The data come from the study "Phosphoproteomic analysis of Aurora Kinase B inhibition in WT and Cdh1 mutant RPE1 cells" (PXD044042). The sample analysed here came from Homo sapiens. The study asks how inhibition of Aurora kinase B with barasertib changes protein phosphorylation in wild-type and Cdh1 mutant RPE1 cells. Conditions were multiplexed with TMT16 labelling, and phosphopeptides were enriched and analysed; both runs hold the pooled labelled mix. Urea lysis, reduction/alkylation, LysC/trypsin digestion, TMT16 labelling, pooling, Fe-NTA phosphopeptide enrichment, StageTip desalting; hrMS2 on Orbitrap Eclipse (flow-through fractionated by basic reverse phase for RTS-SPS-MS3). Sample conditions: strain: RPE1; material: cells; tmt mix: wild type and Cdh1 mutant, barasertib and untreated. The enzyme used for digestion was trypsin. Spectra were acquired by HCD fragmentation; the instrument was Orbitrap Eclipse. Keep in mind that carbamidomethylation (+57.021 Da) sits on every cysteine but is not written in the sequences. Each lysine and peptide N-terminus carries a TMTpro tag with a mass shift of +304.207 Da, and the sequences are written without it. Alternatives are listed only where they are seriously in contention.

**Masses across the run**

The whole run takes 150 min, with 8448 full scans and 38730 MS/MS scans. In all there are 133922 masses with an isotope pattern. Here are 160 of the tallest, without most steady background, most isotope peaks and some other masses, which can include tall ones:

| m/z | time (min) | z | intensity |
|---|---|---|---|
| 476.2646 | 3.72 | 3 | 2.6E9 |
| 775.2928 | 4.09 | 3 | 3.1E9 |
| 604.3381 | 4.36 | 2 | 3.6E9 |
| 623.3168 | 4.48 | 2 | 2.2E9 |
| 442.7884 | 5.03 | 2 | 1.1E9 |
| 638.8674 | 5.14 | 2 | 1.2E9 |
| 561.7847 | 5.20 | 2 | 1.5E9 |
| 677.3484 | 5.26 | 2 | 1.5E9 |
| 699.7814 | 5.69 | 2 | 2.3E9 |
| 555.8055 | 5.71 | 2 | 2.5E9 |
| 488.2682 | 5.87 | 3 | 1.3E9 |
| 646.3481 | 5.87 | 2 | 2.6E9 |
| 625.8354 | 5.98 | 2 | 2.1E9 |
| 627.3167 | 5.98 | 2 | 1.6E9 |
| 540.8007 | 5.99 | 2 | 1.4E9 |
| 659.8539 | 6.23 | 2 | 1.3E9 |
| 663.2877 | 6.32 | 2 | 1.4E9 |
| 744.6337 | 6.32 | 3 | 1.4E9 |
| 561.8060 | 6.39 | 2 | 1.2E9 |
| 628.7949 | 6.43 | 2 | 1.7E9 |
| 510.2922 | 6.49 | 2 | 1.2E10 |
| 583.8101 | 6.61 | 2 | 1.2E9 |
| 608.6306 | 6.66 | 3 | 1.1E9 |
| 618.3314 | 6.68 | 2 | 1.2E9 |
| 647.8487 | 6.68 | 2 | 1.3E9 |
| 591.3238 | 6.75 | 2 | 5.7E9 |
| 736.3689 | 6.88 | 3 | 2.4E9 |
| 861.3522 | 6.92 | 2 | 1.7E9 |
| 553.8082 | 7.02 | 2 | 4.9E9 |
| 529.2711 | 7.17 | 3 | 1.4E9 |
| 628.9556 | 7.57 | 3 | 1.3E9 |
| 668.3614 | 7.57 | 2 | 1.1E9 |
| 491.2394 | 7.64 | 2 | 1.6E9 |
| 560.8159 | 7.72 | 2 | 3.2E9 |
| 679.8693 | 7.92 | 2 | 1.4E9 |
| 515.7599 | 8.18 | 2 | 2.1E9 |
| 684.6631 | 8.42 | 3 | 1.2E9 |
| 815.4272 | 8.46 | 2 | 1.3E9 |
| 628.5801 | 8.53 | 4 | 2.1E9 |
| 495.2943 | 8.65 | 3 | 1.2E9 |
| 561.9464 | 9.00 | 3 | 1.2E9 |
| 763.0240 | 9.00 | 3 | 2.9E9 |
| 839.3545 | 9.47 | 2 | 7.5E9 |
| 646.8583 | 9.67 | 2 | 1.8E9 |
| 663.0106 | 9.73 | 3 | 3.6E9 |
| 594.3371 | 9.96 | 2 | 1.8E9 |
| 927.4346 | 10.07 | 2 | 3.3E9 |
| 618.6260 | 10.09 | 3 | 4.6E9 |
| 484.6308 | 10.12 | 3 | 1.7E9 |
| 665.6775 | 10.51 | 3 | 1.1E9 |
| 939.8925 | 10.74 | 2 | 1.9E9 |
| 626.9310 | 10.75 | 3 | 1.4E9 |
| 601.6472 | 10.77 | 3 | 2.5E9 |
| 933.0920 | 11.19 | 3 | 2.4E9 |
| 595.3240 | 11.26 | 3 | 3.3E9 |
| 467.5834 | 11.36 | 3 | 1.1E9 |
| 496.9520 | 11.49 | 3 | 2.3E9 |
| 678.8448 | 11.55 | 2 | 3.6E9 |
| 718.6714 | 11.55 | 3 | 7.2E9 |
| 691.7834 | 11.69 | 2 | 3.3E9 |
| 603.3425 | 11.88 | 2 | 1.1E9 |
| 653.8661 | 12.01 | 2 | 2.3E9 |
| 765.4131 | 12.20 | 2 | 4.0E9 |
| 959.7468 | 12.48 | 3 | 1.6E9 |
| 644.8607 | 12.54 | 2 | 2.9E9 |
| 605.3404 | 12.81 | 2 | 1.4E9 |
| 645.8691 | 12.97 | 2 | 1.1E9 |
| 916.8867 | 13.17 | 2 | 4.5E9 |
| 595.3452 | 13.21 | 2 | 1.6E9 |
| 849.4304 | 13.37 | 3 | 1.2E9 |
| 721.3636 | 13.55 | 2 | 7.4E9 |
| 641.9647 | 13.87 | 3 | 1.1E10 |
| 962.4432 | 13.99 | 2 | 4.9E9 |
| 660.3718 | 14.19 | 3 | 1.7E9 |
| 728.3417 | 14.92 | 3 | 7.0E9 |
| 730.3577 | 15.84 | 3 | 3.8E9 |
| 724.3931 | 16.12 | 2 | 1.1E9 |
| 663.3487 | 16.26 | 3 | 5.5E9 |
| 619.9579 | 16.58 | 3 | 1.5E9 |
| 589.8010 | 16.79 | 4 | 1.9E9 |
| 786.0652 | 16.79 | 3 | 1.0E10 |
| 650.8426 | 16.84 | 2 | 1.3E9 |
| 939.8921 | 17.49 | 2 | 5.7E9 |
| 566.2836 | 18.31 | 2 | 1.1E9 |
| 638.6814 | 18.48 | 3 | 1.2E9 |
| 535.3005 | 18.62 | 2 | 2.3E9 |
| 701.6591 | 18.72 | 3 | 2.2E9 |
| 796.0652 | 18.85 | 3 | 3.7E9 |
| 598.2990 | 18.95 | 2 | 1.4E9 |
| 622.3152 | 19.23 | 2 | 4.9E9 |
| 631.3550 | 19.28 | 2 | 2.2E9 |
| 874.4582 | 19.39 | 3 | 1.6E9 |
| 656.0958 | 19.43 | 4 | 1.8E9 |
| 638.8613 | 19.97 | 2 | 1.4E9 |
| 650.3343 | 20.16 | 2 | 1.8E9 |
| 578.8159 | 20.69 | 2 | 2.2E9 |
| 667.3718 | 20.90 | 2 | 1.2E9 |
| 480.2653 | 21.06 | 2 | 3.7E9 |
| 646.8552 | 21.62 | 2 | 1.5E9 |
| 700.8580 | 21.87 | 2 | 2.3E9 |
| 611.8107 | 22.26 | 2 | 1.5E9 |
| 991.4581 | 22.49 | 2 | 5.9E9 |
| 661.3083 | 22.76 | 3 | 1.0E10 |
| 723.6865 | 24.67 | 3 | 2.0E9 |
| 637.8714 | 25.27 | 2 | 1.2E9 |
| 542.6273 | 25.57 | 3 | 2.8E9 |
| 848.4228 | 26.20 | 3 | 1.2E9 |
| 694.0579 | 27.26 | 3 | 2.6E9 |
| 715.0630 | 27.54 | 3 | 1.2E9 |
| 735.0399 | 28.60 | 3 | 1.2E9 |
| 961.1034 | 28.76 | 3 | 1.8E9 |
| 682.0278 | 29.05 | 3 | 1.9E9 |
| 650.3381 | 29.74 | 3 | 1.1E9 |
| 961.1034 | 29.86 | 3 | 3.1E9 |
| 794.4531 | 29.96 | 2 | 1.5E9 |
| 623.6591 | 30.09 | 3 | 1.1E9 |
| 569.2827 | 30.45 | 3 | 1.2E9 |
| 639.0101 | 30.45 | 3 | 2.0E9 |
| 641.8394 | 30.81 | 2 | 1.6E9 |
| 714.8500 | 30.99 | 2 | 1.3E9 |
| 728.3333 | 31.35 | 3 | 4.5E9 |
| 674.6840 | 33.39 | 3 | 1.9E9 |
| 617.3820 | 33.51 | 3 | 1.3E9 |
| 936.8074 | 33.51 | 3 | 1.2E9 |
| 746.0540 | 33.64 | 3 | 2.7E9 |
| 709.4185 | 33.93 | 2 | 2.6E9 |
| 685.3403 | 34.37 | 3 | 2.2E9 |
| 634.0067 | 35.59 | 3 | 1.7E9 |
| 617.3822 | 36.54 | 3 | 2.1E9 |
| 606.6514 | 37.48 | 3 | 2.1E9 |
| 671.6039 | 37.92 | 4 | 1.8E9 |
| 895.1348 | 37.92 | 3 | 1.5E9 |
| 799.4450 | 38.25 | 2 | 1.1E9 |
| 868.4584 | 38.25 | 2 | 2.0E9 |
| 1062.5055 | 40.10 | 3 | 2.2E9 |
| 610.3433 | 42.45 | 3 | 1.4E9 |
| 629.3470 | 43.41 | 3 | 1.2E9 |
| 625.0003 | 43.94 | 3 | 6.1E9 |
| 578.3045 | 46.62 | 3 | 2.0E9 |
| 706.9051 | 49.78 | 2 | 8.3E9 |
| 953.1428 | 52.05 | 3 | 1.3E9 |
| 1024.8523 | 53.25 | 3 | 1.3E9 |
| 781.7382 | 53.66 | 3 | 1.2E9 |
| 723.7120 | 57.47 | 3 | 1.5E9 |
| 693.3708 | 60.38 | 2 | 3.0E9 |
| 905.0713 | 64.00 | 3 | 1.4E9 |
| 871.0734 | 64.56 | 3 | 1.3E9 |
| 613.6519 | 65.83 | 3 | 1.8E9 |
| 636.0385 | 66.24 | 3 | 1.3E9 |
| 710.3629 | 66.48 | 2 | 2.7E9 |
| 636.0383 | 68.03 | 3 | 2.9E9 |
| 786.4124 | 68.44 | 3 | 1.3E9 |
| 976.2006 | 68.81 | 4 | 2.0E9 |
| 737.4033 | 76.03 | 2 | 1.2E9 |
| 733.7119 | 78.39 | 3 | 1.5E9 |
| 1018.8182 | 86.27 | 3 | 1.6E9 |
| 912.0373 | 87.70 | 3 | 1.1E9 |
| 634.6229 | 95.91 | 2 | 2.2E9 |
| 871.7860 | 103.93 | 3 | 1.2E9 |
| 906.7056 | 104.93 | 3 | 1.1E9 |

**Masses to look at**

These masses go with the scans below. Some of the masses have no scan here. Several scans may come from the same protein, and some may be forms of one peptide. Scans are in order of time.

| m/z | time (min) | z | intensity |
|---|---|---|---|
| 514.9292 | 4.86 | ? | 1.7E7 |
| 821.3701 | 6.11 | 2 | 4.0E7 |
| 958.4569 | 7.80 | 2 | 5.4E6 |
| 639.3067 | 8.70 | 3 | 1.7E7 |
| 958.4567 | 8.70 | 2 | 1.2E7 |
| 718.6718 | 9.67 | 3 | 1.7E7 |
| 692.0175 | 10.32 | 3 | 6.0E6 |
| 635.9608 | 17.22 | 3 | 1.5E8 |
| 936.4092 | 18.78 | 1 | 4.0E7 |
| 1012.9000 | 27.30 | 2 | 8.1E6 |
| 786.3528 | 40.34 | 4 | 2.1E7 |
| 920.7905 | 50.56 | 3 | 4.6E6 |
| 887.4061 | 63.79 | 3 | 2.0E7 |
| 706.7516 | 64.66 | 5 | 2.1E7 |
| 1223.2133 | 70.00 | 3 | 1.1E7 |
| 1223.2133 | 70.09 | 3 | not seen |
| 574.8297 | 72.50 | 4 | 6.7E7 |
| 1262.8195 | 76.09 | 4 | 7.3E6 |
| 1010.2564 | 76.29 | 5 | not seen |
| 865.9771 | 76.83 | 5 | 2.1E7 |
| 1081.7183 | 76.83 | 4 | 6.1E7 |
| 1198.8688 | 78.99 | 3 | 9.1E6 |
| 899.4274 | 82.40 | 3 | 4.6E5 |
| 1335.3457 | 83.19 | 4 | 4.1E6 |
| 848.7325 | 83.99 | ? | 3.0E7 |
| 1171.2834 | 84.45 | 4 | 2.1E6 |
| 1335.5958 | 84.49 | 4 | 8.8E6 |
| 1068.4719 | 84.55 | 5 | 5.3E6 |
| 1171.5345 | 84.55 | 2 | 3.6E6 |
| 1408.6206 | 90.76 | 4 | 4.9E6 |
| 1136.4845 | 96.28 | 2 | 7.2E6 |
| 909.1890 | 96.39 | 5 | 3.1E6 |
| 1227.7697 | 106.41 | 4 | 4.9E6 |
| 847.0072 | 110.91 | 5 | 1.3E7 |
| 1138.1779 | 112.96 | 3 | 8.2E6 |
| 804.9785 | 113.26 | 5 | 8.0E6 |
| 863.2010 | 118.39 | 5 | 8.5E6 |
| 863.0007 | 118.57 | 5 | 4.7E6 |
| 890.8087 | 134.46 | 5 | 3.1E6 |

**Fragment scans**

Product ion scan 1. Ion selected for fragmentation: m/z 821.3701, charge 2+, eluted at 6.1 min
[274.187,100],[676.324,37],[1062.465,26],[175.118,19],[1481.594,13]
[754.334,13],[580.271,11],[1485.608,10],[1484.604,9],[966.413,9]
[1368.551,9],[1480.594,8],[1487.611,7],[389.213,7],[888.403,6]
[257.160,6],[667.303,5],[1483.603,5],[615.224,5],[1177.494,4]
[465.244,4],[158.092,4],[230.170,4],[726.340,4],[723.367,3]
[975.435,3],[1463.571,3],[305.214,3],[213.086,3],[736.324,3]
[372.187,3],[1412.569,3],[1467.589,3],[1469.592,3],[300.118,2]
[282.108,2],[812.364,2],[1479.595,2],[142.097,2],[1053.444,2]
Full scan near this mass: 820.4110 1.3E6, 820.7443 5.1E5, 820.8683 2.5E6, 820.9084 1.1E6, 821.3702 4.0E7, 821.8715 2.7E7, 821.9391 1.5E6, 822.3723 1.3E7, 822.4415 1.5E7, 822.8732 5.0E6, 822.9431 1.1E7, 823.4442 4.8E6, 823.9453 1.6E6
Call: CDSSPDSAEDVR
Conf.: 0.99
Identified fragments:
175.118 y1
274.187 y2
389.213 y3
676.324 y6
888.403 y8
975.435 y9
1062.465 y10
1177.494 y11
465.244 b1
580.271 b2
667.303 b3
754.334 b4
966.413 b6
1053.444 b7
1368.551 b10
158.092 y1-NH3
257.160 y2-NH3
372.187 y3-NH3
736.324 b4-H2O
726.340 a4
812.364 parent-H2O++
213.086 internal PD
282.108 internal SPD-H2O
300.118 internal SPD
615.224 internal PDSAED
305.214 whole tag

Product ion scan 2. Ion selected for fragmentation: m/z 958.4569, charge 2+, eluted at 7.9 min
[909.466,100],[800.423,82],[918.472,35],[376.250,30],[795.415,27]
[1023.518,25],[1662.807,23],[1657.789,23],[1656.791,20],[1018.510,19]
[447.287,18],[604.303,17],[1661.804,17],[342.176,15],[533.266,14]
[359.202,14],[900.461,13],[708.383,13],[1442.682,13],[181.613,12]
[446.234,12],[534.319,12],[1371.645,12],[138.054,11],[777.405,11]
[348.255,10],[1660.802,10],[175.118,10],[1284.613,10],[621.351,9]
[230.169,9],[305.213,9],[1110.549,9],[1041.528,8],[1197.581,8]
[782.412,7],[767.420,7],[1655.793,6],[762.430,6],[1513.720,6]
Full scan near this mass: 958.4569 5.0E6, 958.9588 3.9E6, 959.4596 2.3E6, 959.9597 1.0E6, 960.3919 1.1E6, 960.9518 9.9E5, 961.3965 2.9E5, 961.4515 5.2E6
Call: AASSSSPGS(ph)PVASSPSR
Conf.: 0.95
Identified fragments:
175.118 y1
359.202 y3
446.234 y4
533.266 y5
604.303 y6
800.423 y8
376.250 b1
447.287 b2
534.319 b3
621.351 b4
708.383 b5
795.415 b6
342.176 y3-NH3
782.412 y8-H2O
1023.518 y11-H3PO4
1110.549 y12-H3PO4
1197.581 y13-H3PO4
1284.613 y14-H3PO4
1371.645 y15-H3PO4
1442.682 y16-H3PO4
777.405 b6-H2O
1018.510 b9-H3PO4
348.255 a1
767.420 a6
909.466 parent-H3PO4++
305.213 whole tag

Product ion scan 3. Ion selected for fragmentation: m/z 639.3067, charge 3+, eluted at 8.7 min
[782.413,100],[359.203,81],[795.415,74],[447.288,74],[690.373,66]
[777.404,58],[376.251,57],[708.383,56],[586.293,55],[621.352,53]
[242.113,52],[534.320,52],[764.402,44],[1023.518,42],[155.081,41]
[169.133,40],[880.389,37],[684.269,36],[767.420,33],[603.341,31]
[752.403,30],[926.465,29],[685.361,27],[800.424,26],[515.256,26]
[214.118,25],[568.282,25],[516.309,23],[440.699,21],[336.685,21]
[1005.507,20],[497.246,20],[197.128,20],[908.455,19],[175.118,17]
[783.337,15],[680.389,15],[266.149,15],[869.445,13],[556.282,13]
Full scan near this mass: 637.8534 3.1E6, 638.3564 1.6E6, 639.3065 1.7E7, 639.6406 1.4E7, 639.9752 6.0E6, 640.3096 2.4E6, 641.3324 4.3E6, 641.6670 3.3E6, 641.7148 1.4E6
The same neutral mass as scan 2, at another charge. A modification may sit on another residue here, which would move the fragments between the two sites. Shared peaks include scan 2's b1, b2, b3, b4, b5, b6, y1 and y3.
Call: AASSSSPGSPVASS(ph)PSR
Conf.: 0.90
Also possible: AASSSSPGSPVAS(ph)SPSR (0.05)
Identified fragments (first sequence):
175.118 y1
359.203 y3
684.269 y6
783.337 y7
880.389 y8
440.699 y8++
376.251 b1
447.288 b2
534.320 b3
621.352 b4
708.383 b5
795.415 b6
515.256 y5-H3PO4
586.293 y6-H3PO4
685.361 y7-H3PO4
782.413 y8-H3PO4
869.445 y9-H3PO4
926.465 y10-H3PO4
1023.518 y11-H3PO4
516.309 b3-H2O
603.341 b4-H2O
690.373 b5-H2O
777.404 b6-H2O
680.389 a5
767.420 a6
155.081 internal PG
169.133 internal PV-CO
197.128 internal PV
242.113 internal SPG

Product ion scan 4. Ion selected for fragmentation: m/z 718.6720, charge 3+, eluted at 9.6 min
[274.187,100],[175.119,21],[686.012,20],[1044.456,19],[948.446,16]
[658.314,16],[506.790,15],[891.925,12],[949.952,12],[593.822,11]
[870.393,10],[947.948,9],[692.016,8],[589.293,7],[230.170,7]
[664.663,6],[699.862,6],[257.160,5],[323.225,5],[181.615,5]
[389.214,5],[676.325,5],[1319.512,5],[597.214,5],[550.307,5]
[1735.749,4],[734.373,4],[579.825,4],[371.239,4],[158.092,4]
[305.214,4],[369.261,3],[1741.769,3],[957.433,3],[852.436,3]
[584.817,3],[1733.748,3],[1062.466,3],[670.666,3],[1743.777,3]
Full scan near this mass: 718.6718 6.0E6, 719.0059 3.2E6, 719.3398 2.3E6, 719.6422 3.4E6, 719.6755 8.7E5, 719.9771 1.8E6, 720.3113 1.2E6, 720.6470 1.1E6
Relative to scan 1, this peptide measures about 512.27 Da heavier. The peaks in common include that scan's y1, y2 and y3.
Call: KCDSSPDS(ph)AEDVR
Conf.: 0.95
Identified fragments:
175.119 y1
274.187 y2
389.214 y3
589.293 y5
369.261 b1++
506.790 b3++
550.307 b4++
593.822 b5++
699.862 b7++
158.092 y1-NH3
257.160 y2-NH3
658.314 y6-H3PO4
870.393 y8-H3PO4
957.433 y9-H3PO4
1044.456 y10-H3PO4
1319.512 y12-H3PO4
584.817 b5-H2O++
734.373 b8-H3PO4++
891.925 b11-H3PO4++
686.012 parent-H3PO4+++
305.214 whole tag

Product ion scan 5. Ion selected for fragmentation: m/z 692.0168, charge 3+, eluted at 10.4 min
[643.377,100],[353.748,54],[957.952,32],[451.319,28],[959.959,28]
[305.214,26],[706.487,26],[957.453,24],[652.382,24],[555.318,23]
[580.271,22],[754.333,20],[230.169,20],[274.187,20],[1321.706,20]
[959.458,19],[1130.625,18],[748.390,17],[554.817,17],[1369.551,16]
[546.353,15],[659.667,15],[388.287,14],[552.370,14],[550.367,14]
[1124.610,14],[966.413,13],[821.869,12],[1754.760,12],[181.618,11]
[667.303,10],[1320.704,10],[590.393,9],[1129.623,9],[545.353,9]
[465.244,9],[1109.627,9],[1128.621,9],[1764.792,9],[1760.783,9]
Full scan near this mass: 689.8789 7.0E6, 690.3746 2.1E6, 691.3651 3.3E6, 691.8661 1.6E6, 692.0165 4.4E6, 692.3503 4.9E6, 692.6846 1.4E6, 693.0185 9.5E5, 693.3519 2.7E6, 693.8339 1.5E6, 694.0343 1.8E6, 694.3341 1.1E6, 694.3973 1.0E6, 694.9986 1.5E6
Relative to scan 1, this peptide measures about 432.30 Da heavier. Recurring here: scan 1's b1, b2, b3, b4 and b6. Shifted by that mass: scan 1's y2 to 706.487 (y3 here), y8 to 1320.704 (y9 here).
Call: CDSSPDSAEDVRK
Conf.: 0.99
Identified fragments:
451.319 y1
706.487 y3
353.748 y3++
554.817 y7++
1320.704 y9
465.244 b1
580.271 b2
667.303 b3
754.333 b4
966.413 b6
590.393 y2-NH3
305.214 whole tag
555.318 y7++ isotope

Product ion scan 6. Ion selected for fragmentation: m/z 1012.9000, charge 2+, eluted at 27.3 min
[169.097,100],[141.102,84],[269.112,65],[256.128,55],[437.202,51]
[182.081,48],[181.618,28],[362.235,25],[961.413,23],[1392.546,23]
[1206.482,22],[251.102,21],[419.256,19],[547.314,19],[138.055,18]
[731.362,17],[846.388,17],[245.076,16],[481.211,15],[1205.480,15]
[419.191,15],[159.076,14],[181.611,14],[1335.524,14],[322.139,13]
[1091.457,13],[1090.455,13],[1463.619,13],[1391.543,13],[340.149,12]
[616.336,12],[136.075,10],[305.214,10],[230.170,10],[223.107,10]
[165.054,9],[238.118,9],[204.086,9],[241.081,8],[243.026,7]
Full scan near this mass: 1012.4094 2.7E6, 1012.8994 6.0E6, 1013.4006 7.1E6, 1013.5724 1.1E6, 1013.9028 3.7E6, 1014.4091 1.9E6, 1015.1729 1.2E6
Call: GGQS(ph)DDDEDEGVPASY
Conf.: 0.99
Identified fragments:
182.081 y1
269.112 y2
340.149 y3
437.202 y4
362.235 b1
419.256 b2
547.314 b3
251.102 y2-H2O
322.139 y3-H2O
419.191 y4-H2O
616.336 b4-H3PO4
731.362 b5-H3PO4
846.388 b6-H3PO4
961.413 b7-H3PO4
1090.455 b8-H3PO4
1205.480 b9-H3PO4
1391.543 b11-H3PO4
141.102 internal PA-CO
159.076 internal AS
169.097 internal PA
238.118 internal PAS-H2O
245.076 internal DE
256.128 internal PAS
136.075 imm(Y)
305.214 whole tag
1091.457 b8-H3PO4 isotope
1206.482 b9-H3PO4 isotope

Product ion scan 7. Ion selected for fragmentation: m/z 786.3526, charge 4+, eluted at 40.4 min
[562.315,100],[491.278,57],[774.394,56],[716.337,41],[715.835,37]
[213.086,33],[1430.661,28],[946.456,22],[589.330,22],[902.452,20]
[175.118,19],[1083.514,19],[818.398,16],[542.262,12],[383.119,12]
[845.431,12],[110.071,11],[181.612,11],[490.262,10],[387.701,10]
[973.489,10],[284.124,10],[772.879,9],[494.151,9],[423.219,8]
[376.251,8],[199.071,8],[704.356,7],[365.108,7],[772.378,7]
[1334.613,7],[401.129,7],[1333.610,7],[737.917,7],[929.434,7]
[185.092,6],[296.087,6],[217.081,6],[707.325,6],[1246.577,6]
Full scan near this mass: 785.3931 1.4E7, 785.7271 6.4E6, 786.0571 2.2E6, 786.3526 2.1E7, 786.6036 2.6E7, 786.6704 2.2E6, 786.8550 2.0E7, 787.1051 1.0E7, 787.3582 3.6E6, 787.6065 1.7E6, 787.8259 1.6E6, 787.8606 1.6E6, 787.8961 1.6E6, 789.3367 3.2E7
Call: ADAPDAGAQS(ph)DSELPSYHQNDVSLDR
Conf.: 0.55
Also possible: ADAPDAGAQSDS(ph)ELPSYHQNDVSLDR (0.40)
Identified fragments (first sequence):
175.118 y1
490.262 y4
589.330 y5
704.356 y6
818.398 y7
946.456 y8
1083.514 y9
542.262 y9++
1246.577 y10
1333.610 y11
1430.661 y12
715.835 y12++
772.378 y13++
376.251 b1
491.278 b2
562.315 b3
774.394 b5
845.431 b6
902.452 b7
973.489 b8
929.434 y8-NH3
707.325 y12-NH3++
185.092 internal PS
199.071 internal SE-H2O
213.086 internal PD
217.081 internal SE
284.124 internal DAP
110.071 imm(H)
716.337 y12++ isotope
772.879 y13++ isotope
1334.613 y11 isotope

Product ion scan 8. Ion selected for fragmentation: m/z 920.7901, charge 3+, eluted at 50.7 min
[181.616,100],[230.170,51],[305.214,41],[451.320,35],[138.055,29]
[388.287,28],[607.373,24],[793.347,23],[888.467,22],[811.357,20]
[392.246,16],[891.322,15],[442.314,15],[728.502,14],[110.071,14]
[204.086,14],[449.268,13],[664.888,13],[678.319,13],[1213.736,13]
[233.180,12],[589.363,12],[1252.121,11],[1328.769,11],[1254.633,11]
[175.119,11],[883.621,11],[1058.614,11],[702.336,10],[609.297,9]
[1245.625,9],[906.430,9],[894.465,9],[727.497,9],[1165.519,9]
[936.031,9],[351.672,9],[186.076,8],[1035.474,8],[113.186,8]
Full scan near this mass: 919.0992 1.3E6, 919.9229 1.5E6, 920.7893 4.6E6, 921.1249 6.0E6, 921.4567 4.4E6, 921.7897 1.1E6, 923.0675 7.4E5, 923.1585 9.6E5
Call: SGCS(ph)DLEEAVDSGADKK
Conf.: 0.99
Identified fragments:
451.320 y1
883.621 y2
442.314 y2++
1213.736 y6
607.373 y6++
1328.769 y7
664.888 y7++
392.246 b1
449.268 b2
609.297 b3
891.322 b5
678.319 b4-H3PO4
793.347 b5-H3PO4
906.430 b6-H3PO4
1035.474 b7-H3PO4
305.214 whole tag

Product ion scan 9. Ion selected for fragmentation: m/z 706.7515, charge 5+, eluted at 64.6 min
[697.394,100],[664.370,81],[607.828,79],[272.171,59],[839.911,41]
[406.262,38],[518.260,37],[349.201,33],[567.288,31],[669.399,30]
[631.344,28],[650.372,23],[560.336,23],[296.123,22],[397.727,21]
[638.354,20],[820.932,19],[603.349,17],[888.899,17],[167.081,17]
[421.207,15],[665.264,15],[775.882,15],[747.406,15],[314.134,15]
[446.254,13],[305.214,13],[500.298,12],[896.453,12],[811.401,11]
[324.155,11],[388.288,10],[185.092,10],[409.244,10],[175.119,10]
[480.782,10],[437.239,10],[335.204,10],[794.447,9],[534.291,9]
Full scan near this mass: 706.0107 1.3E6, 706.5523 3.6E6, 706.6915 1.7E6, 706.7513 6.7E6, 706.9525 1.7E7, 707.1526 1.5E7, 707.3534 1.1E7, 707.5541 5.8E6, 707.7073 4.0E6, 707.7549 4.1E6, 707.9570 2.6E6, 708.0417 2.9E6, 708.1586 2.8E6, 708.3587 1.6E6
Call: TPGHPPPPEIPSELGACDFEKPES(ph)PR
Conf.: 0.99
Identified fragments:
175.119 y1
272.171 y2
665.264 y5
888.899 y12++
406.262 b1
560.336 b3
697.394 b4
349.201 b4++
794.447 b5
397.727 b5++
446.254 b6++
607.828 b9++
664.370 b10++
820.932 b13++
567.288 y5-H3PO4
500.298 y6-H3PO4++
638.354 y8-H3PO4++
775.882 y10-H3PO4++
811.401 y11-H3PO4++
839.911 y12-H3PO4++
896.453 y13-H3PO4++
747.406 b12-H2O++
669.399 a4
167.081 internal PS-H2O
185.092 internal PS
296.123 internal PSE-H2O
314.134 internal PSE
324.155 internal PPE
421.207 internal PPPE
437.239 internal PPEI
518.260 internal PPPPE
534.291 internal PPPEI
631.344 internal PPPPEI
305.214 whole tag

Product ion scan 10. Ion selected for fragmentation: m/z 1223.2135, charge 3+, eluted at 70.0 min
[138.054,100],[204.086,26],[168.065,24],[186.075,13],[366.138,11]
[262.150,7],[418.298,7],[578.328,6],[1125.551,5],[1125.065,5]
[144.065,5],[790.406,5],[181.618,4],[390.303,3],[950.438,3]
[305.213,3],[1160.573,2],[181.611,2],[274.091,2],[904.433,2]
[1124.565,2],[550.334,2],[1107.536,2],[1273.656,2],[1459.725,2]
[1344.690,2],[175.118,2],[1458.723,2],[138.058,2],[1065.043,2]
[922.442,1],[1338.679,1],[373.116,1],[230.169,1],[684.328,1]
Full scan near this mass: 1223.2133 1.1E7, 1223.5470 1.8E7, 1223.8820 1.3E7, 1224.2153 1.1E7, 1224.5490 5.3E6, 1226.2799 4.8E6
Call: none found

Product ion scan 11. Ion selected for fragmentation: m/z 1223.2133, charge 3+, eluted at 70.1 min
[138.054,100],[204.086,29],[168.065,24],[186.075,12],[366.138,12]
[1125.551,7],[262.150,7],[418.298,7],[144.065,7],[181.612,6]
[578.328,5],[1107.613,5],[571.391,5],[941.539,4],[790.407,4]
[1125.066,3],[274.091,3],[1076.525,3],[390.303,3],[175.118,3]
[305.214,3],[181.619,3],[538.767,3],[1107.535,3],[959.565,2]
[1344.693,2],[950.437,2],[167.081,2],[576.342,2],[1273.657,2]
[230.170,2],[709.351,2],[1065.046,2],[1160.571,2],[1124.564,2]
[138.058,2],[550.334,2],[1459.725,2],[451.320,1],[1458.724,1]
Call: no confident match

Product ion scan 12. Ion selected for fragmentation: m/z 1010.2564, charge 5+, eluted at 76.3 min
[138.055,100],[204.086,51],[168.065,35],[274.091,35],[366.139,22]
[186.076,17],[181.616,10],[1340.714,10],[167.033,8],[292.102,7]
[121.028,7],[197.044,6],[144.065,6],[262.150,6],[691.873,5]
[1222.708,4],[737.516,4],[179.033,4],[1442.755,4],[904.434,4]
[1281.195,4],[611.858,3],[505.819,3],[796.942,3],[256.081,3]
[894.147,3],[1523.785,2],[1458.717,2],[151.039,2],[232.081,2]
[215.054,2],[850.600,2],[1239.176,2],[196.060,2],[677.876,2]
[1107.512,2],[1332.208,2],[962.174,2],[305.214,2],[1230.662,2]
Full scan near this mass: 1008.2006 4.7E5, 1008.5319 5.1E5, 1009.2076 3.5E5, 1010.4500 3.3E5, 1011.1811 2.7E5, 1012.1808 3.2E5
Call: KLCPDCPLLAPLN(HexNAc5Hex6NeuAc2)DSR
Conf.: 0.90
Identified fragments:
262.150 y2
737.516 b1
850.600 b2
505.819 b3++
1222.708 b5
611.858 b5++
691.873 b6++
796.942 b8++
138.055 HexNAc fragment oxonium
144.065 HexNAc fragment oxonium
168.065 HexNAc-2H2O oxonium
186.076 HexNAc-H2O oxonium
204.086 HexNAc oxonium
274.091 NeuAc-H2O oxonium
292.102 NeuAc oxonium
366.139 HexHexNAc oxonium
894.147 Y1+++
1239.176 Y0++
1340.714 Y1++
305.214 whole tag

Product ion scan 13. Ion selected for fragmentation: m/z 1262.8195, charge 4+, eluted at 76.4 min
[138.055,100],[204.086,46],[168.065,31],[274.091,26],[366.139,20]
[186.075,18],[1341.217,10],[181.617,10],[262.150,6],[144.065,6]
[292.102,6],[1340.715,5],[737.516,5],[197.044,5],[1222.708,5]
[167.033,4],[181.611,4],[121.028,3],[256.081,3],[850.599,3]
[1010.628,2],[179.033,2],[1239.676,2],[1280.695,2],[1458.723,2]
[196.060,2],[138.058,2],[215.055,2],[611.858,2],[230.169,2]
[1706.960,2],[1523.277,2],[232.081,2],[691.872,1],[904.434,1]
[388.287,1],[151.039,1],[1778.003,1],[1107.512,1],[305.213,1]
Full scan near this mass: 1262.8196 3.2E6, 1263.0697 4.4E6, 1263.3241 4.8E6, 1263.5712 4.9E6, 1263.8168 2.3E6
Call: KLCPDCPLLAPLN(HexNAc5Hex6NeuAc2)DSR picked at isotope +1
Conf.: 0.90
Identified fragments:
262.150 y2
737.516 b1
850.599 b2
1010.628 b3
1222.708 b5
611.858 b5++
691.872 b6++
138.055 HexNAc fragment oxonium
144.065 HexNAc fragment oxonium
168.065 HexNAc-2H2O oxonium
186.075 HexNAc-H2O oxonium
204.086 HexNAc oxonium
274.091 NeuAc-H2O oxonium
292.102 NeuAc oxonium
366.139 HexHexNAc oxonium
1340.715 Y1++
1523.277 Y3++
305.213 whole tag
1341.217 Y1++ isotope

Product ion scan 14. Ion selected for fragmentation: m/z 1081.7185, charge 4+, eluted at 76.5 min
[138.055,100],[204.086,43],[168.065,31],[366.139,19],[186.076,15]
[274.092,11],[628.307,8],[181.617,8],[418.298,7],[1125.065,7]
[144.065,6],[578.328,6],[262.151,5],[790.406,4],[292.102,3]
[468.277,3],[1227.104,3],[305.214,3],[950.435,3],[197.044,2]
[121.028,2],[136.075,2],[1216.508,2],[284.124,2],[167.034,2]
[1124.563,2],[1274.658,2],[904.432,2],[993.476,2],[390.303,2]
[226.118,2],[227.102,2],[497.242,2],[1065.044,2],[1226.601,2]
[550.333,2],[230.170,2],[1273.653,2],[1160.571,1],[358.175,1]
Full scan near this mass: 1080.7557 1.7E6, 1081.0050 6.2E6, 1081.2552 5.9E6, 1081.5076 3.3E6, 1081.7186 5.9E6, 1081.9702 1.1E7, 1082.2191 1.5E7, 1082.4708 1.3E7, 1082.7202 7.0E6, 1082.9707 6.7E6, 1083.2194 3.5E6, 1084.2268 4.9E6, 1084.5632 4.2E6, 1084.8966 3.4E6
Call: unidentified

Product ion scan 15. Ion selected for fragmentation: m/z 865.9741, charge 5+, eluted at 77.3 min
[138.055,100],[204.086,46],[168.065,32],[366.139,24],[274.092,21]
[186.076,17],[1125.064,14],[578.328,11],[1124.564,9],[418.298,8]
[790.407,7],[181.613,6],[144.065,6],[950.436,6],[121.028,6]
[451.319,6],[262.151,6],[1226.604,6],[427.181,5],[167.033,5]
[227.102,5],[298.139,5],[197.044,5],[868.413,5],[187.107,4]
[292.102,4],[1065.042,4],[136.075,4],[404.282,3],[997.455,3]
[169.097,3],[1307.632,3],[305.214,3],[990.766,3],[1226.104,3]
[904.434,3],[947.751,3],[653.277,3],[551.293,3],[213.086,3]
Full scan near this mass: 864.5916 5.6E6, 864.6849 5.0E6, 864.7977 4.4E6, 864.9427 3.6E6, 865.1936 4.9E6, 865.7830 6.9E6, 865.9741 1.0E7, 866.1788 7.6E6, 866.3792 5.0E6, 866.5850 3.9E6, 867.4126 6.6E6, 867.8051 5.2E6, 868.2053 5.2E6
Call: LCPDCPLLAPLN(HexNAc5Hex6NeuAc1)DSR picked at isotope +2
Conf.: 0.90
Identified fragments:
262.151 y2
418.298 b1
578.328 b2
790.407 b4
950.436 b5
138.055 HexNAc fragment oxonium
144.065 HexNAc fragment oxonium
168.065 HexNAc-2H2O oxonium
186.076 HexNAc-H2O oxonium
204.086 HexNAc oxonium
274.092 NeuAc-H2O oxonium
292.102 NeuAc oxonium
366.139 HexHexNAc oxonium
1124.564 Y1++
1226.104 Y2++
169.097 internal AP
213.086 internal PD
305.214 whole tag
1125.064 Y1++ isotope
1226.604 Y2++ isotope

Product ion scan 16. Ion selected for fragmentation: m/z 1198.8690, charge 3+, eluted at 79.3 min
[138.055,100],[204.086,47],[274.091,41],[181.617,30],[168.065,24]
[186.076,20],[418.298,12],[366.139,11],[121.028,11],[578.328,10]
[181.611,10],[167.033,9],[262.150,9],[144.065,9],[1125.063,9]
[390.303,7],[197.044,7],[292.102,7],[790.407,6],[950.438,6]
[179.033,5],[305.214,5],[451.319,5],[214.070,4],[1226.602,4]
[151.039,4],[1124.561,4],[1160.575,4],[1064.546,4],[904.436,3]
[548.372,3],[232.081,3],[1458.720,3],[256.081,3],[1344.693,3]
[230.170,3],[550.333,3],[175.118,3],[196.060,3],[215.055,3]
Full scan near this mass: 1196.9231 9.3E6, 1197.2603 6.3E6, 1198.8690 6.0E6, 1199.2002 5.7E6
Call: unassigned

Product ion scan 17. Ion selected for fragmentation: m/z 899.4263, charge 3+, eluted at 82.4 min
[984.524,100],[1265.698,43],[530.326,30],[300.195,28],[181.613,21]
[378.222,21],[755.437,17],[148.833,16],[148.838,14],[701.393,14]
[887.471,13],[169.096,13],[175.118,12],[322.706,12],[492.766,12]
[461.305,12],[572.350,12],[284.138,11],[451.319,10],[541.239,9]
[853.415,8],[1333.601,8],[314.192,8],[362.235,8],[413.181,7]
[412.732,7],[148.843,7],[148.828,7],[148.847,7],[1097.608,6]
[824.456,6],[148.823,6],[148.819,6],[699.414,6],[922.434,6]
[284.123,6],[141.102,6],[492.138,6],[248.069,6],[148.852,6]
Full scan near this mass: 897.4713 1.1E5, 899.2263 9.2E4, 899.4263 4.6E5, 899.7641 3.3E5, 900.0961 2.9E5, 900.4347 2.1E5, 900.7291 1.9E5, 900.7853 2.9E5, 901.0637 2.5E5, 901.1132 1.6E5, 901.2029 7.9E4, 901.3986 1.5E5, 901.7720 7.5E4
Call: GVS(ph)PQSCSEDPALPWEQVAVR
Conf.: 0.99
Identified fragments:
175.118 y1
572.350 y5
701.393 y6
887.471 y7
984.524 y8
492.766 y8++
1097.608 y9
1265.698 y11
922.434 y16++
362.235 b1
461.305 b2
853.415 b5
530.326 b3-H3PO4
755.437 b5-H3PO4
1333.601 b10-H3PO4
141.102 internal PA-CO
169.096 internal PA
248.069 internal SC
284.123 internal DPA
284.138 internal PW
413.181 internal PWE
492.138 internal CSED
541.239 internal PWEQ

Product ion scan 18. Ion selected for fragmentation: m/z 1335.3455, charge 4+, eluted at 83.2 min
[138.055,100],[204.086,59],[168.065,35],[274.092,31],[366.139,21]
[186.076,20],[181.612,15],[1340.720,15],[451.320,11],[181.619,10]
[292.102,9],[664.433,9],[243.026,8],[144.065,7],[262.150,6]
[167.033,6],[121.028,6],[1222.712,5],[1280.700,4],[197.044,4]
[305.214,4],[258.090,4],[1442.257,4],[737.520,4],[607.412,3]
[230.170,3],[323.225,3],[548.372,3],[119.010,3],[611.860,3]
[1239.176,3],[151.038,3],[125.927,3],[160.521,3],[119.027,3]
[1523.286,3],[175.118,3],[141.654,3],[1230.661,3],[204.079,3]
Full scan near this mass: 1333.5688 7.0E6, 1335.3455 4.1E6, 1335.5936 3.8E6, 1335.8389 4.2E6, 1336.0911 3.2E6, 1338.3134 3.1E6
Call: KLCPDCPLLAPLN(HexNAc5Hex6NeuAc3)DSR
Conf.: 0.90
Identified fragments:
175.118 y1
262.150 y2
737.520 b1
1222.712 b5
611.860 b5++
138.055 HexNAc fragment oxonium
144.065 HexNAc fragment oxonium
168.065 HexNAc-2H2O oxonium
186.076 HexNAc-H2O oxonium
204.086 HexNAc oxonium
274.092 NeuAc-H2O oxonium
292.102 NeuAc oxonium
366.139 HexHexNAc oxonium
1239.176 Y0++
1340.720 Y1++
1442.257 Y2++
1523.286 Y3++
258.090 internal CP
305.214 whole tag

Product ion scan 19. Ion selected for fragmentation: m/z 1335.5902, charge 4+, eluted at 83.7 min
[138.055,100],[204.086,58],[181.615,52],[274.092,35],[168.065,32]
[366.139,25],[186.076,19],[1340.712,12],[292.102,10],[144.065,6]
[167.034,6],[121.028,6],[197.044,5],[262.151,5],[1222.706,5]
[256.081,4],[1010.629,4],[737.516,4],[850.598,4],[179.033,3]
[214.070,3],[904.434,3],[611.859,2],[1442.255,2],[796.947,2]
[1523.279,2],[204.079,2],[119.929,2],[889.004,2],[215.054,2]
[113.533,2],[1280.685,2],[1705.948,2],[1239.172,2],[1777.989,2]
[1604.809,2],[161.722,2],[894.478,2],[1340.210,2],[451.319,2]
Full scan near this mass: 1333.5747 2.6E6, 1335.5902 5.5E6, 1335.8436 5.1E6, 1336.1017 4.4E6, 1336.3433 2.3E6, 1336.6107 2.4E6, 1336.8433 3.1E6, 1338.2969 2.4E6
Call: KLCPDCPLLAPLN(HexNAc5Hex6NeuAc3)DSR picked at isotope +1
Conf.: 0.90
Identified fragments:
262.151 y2
737.516 b1
850.598 b2
1010.629 b3
1222.706 b5
611.859 b5++
796.947 b8++
1705.948 b9
889.004 b10++
138.055 HexNAc fragment oxonium
144.065 HexNAc fragment oxonium
168.065 HexNAc-2H2O oxonium
186.076 HexNAc-H2O oxonium
204.086 HexNAc oxonium
274.092 NeuAc-H2O oxonium
292.102 NeuAc oxonium
366.139 HexHexNAc oxonium
1239.172 Y0++
1340.712 Y1++
1442.255 Y2++
1523.279 Y3++

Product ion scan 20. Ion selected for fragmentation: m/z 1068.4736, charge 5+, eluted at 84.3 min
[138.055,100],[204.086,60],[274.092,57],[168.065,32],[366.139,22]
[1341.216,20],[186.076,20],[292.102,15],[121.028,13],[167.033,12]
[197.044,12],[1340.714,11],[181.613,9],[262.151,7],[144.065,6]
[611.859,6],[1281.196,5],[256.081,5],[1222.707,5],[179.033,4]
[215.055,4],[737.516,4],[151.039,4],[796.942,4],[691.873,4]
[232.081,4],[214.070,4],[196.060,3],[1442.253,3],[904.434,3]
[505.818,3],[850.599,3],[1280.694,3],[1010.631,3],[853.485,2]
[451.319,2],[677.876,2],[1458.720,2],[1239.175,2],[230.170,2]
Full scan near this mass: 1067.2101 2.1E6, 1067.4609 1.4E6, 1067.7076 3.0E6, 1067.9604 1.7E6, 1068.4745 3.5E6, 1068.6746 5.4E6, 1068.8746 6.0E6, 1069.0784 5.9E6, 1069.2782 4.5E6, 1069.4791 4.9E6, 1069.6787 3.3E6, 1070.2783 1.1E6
Call: KLCPDCPLLAPLN(HexNAc5Hex6NeuAc3)DSR
Conf.: 0.90
Identified fragments:
262.151 y2
737.516 b1
850.599 b2
1010.631 b3
505.818 b3++
1222.707 b5
611.859 b5++
691.873 b6++
796.942 b8++
853.485 b9++
138.055 HexNAc fragment oxonium
144.065 HexNAc fragment oxonium
168.065 HexNAc-2H2O oxonium
186.076 HexNAc-H2O oxonium
204.086 HexNAc oxonium
274.092 NeuAc-H2O oxonium
292.102 NeuAc oxonium
366.139 HexHexNAc oxonium
1239.175 Y0++
1340.714 Y1++
1442.253 Y2++
1341.216 Y1++ isotope

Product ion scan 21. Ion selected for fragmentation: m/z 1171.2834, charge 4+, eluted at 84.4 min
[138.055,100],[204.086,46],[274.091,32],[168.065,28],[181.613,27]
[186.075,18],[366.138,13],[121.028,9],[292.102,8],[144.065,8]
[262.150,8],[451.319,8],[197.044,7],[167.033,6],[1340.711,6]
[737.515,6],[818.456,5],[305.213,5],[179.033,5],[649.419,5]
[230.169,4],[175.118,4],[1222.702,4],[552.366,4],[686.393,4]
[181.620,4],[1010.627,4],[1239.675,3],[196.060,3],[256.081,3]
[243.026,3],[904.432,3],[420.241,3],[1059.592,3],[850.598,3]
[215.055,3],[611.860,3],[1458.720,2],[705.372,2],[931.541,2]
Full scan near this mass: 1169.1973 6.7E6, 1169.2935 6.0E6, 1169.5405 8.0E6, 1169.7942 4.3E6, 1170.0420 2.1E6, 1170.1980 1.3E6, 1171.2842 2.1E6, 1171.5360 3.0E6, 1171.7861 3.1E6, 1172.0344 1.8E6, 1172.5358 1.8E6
Call: unidentified

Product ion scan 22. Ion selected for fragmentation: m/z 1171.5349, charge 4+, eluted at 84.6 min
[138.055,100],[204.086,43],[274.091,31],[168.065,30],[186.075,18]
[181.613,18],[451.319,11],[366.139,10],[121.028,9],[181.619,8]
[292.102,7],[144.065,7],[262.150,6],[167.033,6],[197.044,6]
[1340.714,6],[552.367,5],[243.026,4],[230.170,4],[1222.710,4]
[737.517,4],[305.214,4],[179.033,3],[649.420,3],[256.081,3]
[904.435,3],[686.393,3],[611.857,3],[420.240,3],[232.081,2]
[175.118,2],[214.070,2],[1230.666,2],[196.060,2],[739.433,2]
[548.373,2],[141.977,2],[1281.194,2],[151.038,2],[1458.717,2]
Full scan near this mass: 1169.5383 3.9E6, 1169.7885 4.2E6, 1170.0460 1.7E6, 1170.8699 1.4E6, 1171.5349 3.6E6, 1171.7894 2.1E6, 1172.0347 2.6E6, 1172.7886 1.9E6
Call: no reliable match

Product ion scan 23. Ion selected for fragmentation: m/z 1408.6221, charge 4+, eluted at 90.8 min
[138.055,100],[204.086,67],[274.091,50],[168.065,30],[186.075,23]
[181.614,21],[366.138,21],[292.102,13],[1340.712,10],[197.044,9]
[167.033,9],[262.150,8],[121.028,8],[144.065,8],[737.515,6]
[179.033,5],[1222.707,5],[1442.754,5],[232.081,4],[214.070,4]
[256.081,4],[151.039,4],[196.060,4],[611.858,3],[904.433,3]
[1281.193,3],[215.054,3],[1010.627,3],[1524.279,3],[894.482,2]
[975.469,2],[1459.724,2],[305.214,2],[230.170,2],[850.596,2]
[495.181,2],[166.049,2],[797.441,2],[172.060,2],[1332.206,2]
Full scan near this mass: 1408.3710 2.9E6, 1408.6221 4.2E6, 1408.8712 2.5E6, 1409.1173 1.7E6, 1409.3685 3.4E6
Call: none found

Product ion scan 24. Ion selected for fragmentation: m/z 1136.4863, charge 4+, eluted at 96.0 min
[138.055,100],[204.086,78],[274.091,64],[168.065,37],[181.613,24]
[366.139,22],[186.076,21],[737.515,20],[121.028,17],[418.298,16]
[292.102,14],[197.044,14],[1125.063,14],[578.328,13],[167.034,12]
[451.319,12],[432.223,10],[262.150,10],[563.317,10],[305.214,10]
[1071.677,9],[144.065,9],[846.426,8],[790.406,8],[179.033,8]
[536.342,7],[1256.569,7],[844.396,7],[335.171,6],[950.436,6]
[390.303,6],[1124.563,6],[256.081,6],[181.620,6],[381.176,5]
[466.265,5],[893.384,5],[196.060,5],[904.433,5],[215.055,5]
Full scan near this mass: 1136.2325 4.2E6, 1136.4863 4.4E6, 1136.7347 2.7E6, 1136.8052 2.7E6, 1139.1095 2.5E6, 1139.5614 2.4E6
Call: no confident match

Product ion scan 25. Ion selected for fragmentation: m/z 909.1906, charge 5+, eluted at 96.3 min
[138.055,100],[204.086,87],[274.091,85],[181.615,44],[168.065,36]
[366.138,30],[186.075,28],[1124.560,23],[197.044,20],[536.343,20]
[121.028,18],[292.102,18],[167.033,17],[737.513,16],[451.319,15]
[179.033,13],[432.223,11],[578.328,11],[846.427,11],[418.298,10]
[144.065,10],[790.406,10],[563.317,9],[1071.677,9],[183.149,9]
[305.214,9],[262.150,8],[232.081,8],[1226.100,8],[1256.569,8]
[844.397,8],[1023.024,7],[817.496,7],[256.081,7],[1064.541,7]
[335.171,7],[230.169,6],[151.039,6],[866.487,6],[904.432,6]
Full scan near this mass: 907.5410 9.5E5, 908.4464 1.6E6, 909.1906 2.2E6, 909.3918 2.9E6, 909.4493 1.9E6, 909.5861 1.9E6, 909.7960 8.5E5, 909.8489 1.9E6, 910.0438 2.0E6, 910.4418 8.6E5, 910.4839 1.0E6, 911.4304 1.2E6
Call: LCPDCPLLAPLN(HexNAc4Hex5NeuAc3)DSR picked at isotope +1
Conf.: 0.90
Identified fragments:
262.150 y2
418.298 b1
578.328 b2
790.406 b4
138.055 HexNAc fragment oxonium
144.065 HexNAc fragment oxonium
168.065 HexNAc-2H2O oxonium
186.075 HexNAc-H2O oxonium
204.086 HexNAc oxonium
274.091 NeuAc-H2O oxonium
292.102 NeuAc oxonium
366.138 HexHexNAc oxonium
1023.024 Y0++
1124.560 Y1++
1226.100 Y2++
305.214 whole tag

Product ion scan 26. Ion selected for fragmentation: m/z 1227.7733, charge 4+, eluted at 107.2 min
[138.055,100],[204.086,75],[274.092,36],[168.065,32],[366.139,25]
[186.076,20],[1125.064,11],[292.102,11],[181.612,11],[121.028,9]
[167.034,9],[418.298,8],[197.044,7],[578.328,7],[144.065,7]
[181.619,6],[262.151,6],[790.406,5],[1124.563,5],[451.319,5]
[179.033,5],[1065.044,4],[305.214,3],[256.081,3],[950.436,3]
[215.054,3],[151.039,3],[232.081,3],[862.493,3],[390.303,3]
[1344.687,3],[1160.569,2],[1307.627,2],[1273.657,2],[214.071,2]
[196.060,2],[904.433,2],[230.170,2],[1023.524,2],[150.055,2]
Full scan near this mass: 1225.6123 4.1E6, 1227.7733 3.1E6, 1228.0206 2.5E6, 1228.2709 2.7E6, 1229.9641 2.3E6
Call: none found

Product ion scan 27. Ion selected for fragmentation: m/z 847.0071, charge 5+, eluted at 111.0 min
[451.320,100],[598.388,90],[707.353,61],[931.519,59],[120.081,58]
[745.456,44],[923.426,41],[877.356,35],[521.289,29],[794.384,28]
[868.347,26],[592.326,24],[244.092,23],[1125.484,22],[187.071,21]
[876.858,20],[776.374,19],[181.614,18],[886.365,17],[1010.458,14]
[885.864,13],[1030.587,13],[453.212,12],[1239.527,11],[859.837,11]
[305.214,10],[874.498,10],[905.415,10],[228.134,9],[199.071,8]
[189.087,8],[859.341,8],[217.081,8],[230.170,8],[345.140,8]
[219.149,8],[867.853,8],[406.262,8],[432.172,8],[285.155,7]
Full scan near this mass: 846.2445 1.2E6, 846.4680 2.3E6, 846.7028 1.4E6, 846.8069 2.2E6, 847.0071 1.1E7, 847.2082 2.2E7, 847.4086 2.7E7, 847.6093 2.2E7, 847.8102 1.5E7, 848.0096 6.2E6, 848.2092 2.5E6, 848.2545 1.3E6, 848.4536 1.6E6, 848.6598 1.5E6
Call: TDADSESDNSDNNTIFVQGLGEGVSTDQVGEFFK
Conf.: 0.90
Identified fragments:
451.320 y1
598.388 y2
745.456 y3
874.498 y4
931.519 y5
1030.587 y6
406.262 b1
521.289 b2
592.326 b3
707.353 b4
794.384 b5
923.426 b6
1010.458 b7
1125.484 b8
1239.527 b9
776.374 b5-H2O
905.415 b6-H2O
187.071 internal DA
189.087 internal ST
199.071 internal SE-H2O
217.081 internal SE
228.134 internal VQ
244.092 internal DQ
285.155 internal VQG
345.140 internal TDQ
432.172 internal STDQ
120.081 imm(F)
305.214 whole tag

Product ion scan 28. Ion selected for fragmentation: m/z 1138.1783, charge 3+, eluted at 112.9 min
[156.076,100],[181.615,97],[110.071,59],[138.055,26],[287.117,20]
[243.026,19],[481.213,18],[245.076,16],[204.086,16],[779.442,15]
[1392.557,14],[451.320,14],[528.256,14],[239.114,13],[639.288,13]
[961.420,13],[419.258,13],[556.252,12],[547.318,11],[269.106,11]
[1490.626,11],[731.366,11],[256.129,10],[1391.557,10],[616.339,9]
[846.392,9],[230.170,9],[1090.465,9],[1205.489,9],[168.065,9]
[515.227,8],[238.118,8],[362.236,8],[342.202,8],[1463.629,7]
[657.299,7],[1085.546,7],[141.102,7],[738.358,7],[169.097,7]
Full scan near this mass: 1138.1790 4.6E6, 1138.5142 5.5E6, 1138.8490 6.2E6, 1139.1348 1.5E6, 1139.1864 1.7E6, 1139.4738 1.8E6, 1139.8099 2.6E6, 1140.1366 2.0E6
Relative to scan 6, the neutral mass is about 1387.73 Da heavier. Recurring here: that scan's b1, b2 and b3.
Call: GGQS(ph)DDDEDEGVPASYHTVSLQLLDLMH
Conf.: 0.95
Identified fragments:
156.076 y1
287.117 y2
515.227 y4
362.236 b1
419.258 b2
547.318 b3
269.106 y2-H2O
616.339 b4-H3PO4
731.366 b5-H3PO4
846.392 b6-H3PO4
961.420 b7-H3PO4
1090.465 b8-H3PO4
1205.489 b9-H3PO4
1391.557 b11-H3PO4
1490.626 b12-H3PO4
141.102 internal PA-CO
169.097 internal PA
238.118 internal PAS-H2O
239.114 internal HT
245.076 internal DE
256.129 internal PAS
342.202 internal LLD
556.252 internal PASYH
657.299 internal PASYHT
110.071 imm(H)
1392.557 b11-H3PO4 isotope

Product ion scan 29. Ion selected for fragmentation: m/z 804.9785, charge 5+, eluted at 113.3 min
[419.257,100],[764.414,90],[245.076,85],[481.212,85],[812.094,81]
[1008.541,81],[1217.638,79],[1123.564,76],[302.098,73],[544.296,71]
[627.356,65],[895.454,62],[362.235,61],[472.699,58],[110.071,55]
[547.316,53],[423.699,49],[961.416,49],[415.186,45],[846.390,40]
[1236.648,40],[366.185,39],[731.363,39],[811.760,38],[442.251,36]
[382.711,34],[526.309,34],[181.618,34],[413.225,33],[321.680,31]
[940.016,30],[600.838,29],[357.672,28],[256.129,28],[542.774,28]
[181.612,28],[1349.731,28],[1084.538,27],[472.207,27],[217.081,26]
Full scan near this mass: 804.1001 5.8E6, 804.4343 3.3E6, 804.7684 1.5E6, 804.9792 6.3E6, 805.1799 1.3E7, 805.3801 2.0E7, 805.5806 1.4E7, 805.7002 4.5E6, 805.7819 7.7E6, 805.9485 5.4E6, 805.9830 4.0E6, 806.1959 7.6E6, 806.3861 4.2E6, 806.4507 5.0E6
Relative to scan 28, this peptide measures about 608.34 Da heavier. Recurring here: that scan's b1, b2 and b3. Moved by the same mass: scan 28's y1 to 764.414 (y6 here), y2 to 895.454 (y7 here), y4 to 1123.564 (y9 here).
Call: GGQS(ph)DDDEDEGVPASYHTVSLQLLDLMHTLHTR
Conf.: 0.99
Identified fragments:
413.225 y3
526.309 y4
627.356 y5
764.414 y6
382.711 y6++
895.454 y7
1008.541 y8
1123.564 y9
1236.648 y10
1349.731 y11
811.760 y21+++
362.235 b1
419.257 b2
547.316 b3
731.363 b5-H3PO4
846.390 b6-H3PO4
961.416 b7-H3PO4
217.081 internal DE-CO
245.076 internal DE
256.129 internal PAS
302.098 internal DEG
110.071 imm(H)
812.094 y21+++ isotope

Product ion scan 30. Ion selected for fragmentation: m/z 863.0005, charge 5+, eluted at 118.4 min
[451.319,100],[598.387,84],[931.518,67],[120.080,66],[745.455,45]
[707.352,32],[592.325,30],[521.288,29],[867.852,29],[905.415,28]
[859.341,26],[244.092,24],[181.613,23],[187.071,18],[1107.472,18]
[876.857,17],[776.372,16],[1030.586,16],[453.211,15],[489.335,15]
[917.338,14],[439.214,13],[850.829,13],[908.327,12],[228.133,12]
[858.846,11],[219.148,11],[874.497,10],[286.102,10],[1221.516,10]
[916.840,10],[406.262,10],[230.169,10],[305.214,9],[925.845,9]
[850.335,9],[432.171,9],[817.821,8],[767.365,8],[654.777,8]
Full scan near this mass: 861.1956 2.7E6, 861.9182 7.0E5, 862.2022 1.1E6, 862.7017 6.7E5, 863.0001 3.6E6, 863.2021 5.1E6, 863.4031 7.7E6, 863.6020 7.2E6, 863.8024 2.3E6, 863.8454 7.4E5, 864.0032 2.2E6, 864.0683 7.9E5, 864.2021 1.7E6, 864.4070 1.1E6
Relative to scan 27, the neutral mass is about 79.97 Da heavier. Shared peaks include scan 27's b3, b4, y1, y2, y3, y4, y5 and y6.
Call: TDADS(ph)ESDNSDNNTIFVQGLGEGVSTDQVGEFFK
Conf.: 0.85
Identified fragments:
451.319 y1
598.387 y2
745.455 y3
874.497 y4
931.518 y5
1030.586 y6
406.262 b1
521.288 b2
592.325 b3
707.352 b4
776.372 b5-H3PO4
905.415 b6-H3PO4
1107.472 b8-H3PO4
1221.516 b9-H3PO4
187.071 internal DA
228.133 internal VQ
244.092 internal DQ
432.171 internal STDQ
120.080 imm(F)
305.214 whole tag

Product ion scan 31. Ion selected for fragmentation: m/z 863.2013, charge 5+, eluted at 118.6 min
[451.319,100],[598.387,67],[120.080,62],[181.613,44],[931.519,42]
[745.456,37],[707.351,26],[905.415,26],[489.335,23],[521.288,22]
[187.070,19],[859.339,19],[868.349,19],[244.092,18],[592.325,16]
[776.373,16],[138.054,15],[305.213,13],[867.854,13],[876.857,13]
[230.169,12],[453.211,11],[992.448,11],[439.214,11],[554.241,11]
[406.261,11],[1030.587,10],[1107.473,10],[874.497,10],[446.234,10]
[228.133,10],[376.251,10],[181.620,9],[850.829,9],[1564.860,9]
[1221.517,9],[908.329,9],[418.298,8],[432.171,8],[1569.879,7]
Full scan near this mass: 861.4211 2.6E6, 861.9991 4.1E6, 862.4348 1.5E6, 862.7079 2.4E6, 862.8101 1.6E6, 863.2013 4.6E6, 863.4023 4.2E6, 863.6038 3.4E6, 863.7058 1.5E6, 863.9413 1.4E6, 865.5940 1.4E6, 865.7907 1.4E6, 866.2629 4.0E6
Call: TDADS(ph)ESDNSDNNTIFVQGLGEGVSTDQVGEFFK picked at isotope +1
Conf.: 0.90
Identified fragments:
451.319 y1
598.387 y2
745.456 y3
874.497 y4
931.519 y5
1030.587 y6
406.261 b1
521.288 b2
592.325 b3
707.351 b4
776.373 b5-H3PO4
905.415 b6-H3PO4
992.448 b7-H3PO4
1107.473 b8-H3PO4
1221.517 b9-H3PO4
187.070 internal DA
228.133 internal VQ
244.092 internal DQ
432.171 internal STDQ
120.080 imm(F)
305.213 whole tag

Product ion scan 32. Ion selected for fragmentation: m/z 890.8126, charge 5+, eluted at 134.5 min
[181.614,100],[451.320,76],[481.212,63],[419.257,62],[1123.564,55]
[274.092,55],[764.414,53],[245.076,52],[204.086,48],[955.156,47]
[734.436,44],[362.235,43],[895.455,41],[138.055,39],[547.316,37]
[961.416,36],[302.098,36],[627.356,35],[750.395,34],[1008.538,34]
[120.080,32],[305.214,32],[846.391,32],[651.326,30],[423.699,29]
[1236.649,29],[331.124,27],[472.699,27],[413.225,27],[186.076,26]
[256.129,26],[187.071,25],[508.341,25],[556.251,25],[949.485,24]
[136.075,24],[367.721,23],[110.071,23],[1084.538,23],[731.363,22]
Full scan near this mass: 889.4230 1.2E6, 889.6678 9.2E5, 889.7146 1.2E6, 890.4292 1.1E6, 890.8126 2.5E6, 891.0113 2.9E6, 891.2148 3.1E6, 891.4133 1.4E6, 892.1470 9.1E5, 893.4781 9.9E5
Compared with scan 6, the neutral mass is about 2425.24 Da heavier. The peaks in common include that scan's b1, b2 and b3.
Call: GGQS(ph)DDDEDEGVPASYHTVSLQVSQDLLDLMHTLHTR
Conf.: 0.90
Identified fragments:
413.225 y3
627.356 y5
764.414 y6
895.455 y7
1008.538 y8
1123.564 y9
1236.649 y10
362.235 b1
419.257 b2
547.316 b3
731.363 b5-H3PO4
846.391 b6-H3PO4
961.416 b7-H3PO4
256.129 internal PAS
302.098 internal DEG
331.124 internal SQD
556.251 internal PASYH
110.071 imm(H)
136.075 imm(Y)
305.214 whole tag

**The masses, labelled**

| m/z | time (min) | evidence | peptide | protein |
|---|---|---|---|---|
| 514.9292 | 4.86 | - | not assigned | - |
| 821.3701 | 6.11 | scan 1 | CDSSPDSAEDVR | AHSG of Bos taurus, a contaminant |
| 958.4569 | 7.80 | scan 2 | AASSSSPGS(ph)PVASSPSR | GBF1 |
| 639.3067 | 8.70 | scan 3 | AASSSSPGSPVASS(ph)PSR (site uncertain) | GBF1 |
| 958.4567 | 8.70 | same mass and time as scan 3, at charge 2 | AASSSSPGSPVASS(ph)PSR (site uncertain) | GBF1 |
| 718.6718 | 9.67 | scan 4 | KCDSSPDS(ph)AEDVR | AHSG of Bos taurus, a contaminant |
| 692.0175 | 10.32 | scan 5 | CDSSPDSAEDVRK | AHSG of Bos taurus, a contaminant |
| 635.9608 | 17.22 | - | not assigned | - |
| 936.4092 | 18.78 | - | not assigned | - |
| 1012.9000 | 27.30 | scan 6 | GGQS(ph)DDDEDEGVPASY | GBF1 |
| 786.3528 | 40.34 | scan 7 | ADAPDAGAQS(ph)DSELPSYHQNDVSLDR (site uncertain) | GBF1 |
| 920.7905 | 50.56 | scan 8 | SGCS(ph)DLEEAVDSGADKK | GBF1 |
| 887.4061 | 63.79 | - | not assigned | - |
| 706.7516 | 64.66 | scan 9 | TPGHPPPPEIPSELGACDFEKPES(ph)PR | GBF1 |
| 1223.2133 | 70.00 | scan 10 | not assigned | - |
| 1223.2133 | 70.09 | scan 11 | not assigned | - |
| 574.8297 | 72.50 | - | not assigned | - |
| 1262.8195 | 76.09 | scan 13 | KLCPDCPLLAPLN(HexNAc5Hex6NeuAc2)DSR picked at isotope +1 | AHSG of Bos taurus, a contaminant |
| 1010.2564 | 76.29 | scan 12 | KLCPDCPLLAPLN(HexNAc5Hex6NeuAc2)DSR | AHSG of Bos taurus, a contaminant |
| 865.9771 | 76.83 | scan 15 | LCPDCPLLAPLN(HexNAc5Hex6NeuAc1)DSR picked at isotope +2 | AHSG of Bos taurus, a contaminant |
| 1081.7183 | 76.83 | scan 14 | not assigned | - |
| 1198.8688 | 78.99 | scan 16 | not assigned | - |
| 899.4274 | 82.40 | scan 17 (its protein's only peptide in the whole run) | GVS(ph)PQSCSEDPALPWEQVAVR | TROAP (rests on one peptide) |
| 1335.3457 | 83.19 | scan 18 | KLCPDCPLLAPLN(HexNAc5Hex6NeuAc3)DSR | AHSG of Bos taurus, a contaminant |
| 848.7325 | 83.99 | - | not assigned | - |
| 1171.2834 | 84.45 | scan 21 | not assigned | - |
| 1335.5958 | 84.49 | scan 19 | KLCPDCPLLAPLN(HexNAc5Hex6NeuAc3)DSR picked at isotope +1 | AHSG of Bos taurus, a contaminant |
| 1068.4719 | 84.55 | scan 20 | KLCPDCPLLAPLN(HexNAc5Hex6NeuAc3)DSR | AHSG of Bos taurus, a contaminant |
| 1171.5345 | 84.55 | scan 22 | not assigned | - |
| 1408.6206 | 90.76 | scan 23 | not assigned | - |
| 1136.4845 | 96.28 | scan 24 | not assigned | - |
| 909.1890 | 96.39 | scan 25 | LCPDCPLLAPLN(HexNAc4Hex5NeuAc3)DSR picked at isotope +1 | AHSG of Bos taurus, a contaminant |
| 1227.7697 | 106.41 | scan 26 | not assigned | - |
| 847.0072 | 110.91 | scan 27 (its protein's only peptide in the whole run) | TDADSESDNSDNNTIFVQGLGEGVSTDQVGEFFK | TAF15 (rests on one peptide) |
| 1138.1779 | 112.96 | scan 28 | GGQS(ph)DDDEDEGVPASYHTVSLQLLDLMH | a variant or close relative of GBF1 |
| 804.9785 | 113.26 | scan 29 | GGQS(ph)DDDEDEGVPASYHTVSLQLLDLMHTLHTR | a variant or close relative of GBF1 |
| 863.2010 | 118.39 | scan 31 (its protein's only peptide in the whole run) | TDADS(ph)ESDNSDNNTIFVQGLGEGVSTDQVGEFFK picked at isotope +1 | TAF15 (rests on one peptide) |
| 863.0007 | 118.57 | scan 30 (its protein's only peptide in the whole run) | TDADS(ph)ESDNSDNNTIFVQGLGEGVSTDQVGEFFK | TAF15 (rests on one peptide) |
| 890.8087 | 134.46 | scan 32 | GGQS(ph)DDDEDEGVPASYHTVSLQVSQDLLDLMHTLHTR | GBF1 |

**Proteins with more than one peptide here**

- Scans 1, 4, 5, 12, 13, 15, 18, 19, 20 and 25: 5 peptides of Alpha-2-HS-glycoprotein (AHSG, P12763, Bos taurus), a common contaminant. These scans cover residues 131-159 of its 359 residues.
- Scans 2, 3, 6, 7, 8, 9, 28, 29 and 32: 8 peptides of Golgi-specific brefeldin A-resistance guanine nucleotide exchange factor 1 (GBF1, Q92538) or of its close relatives.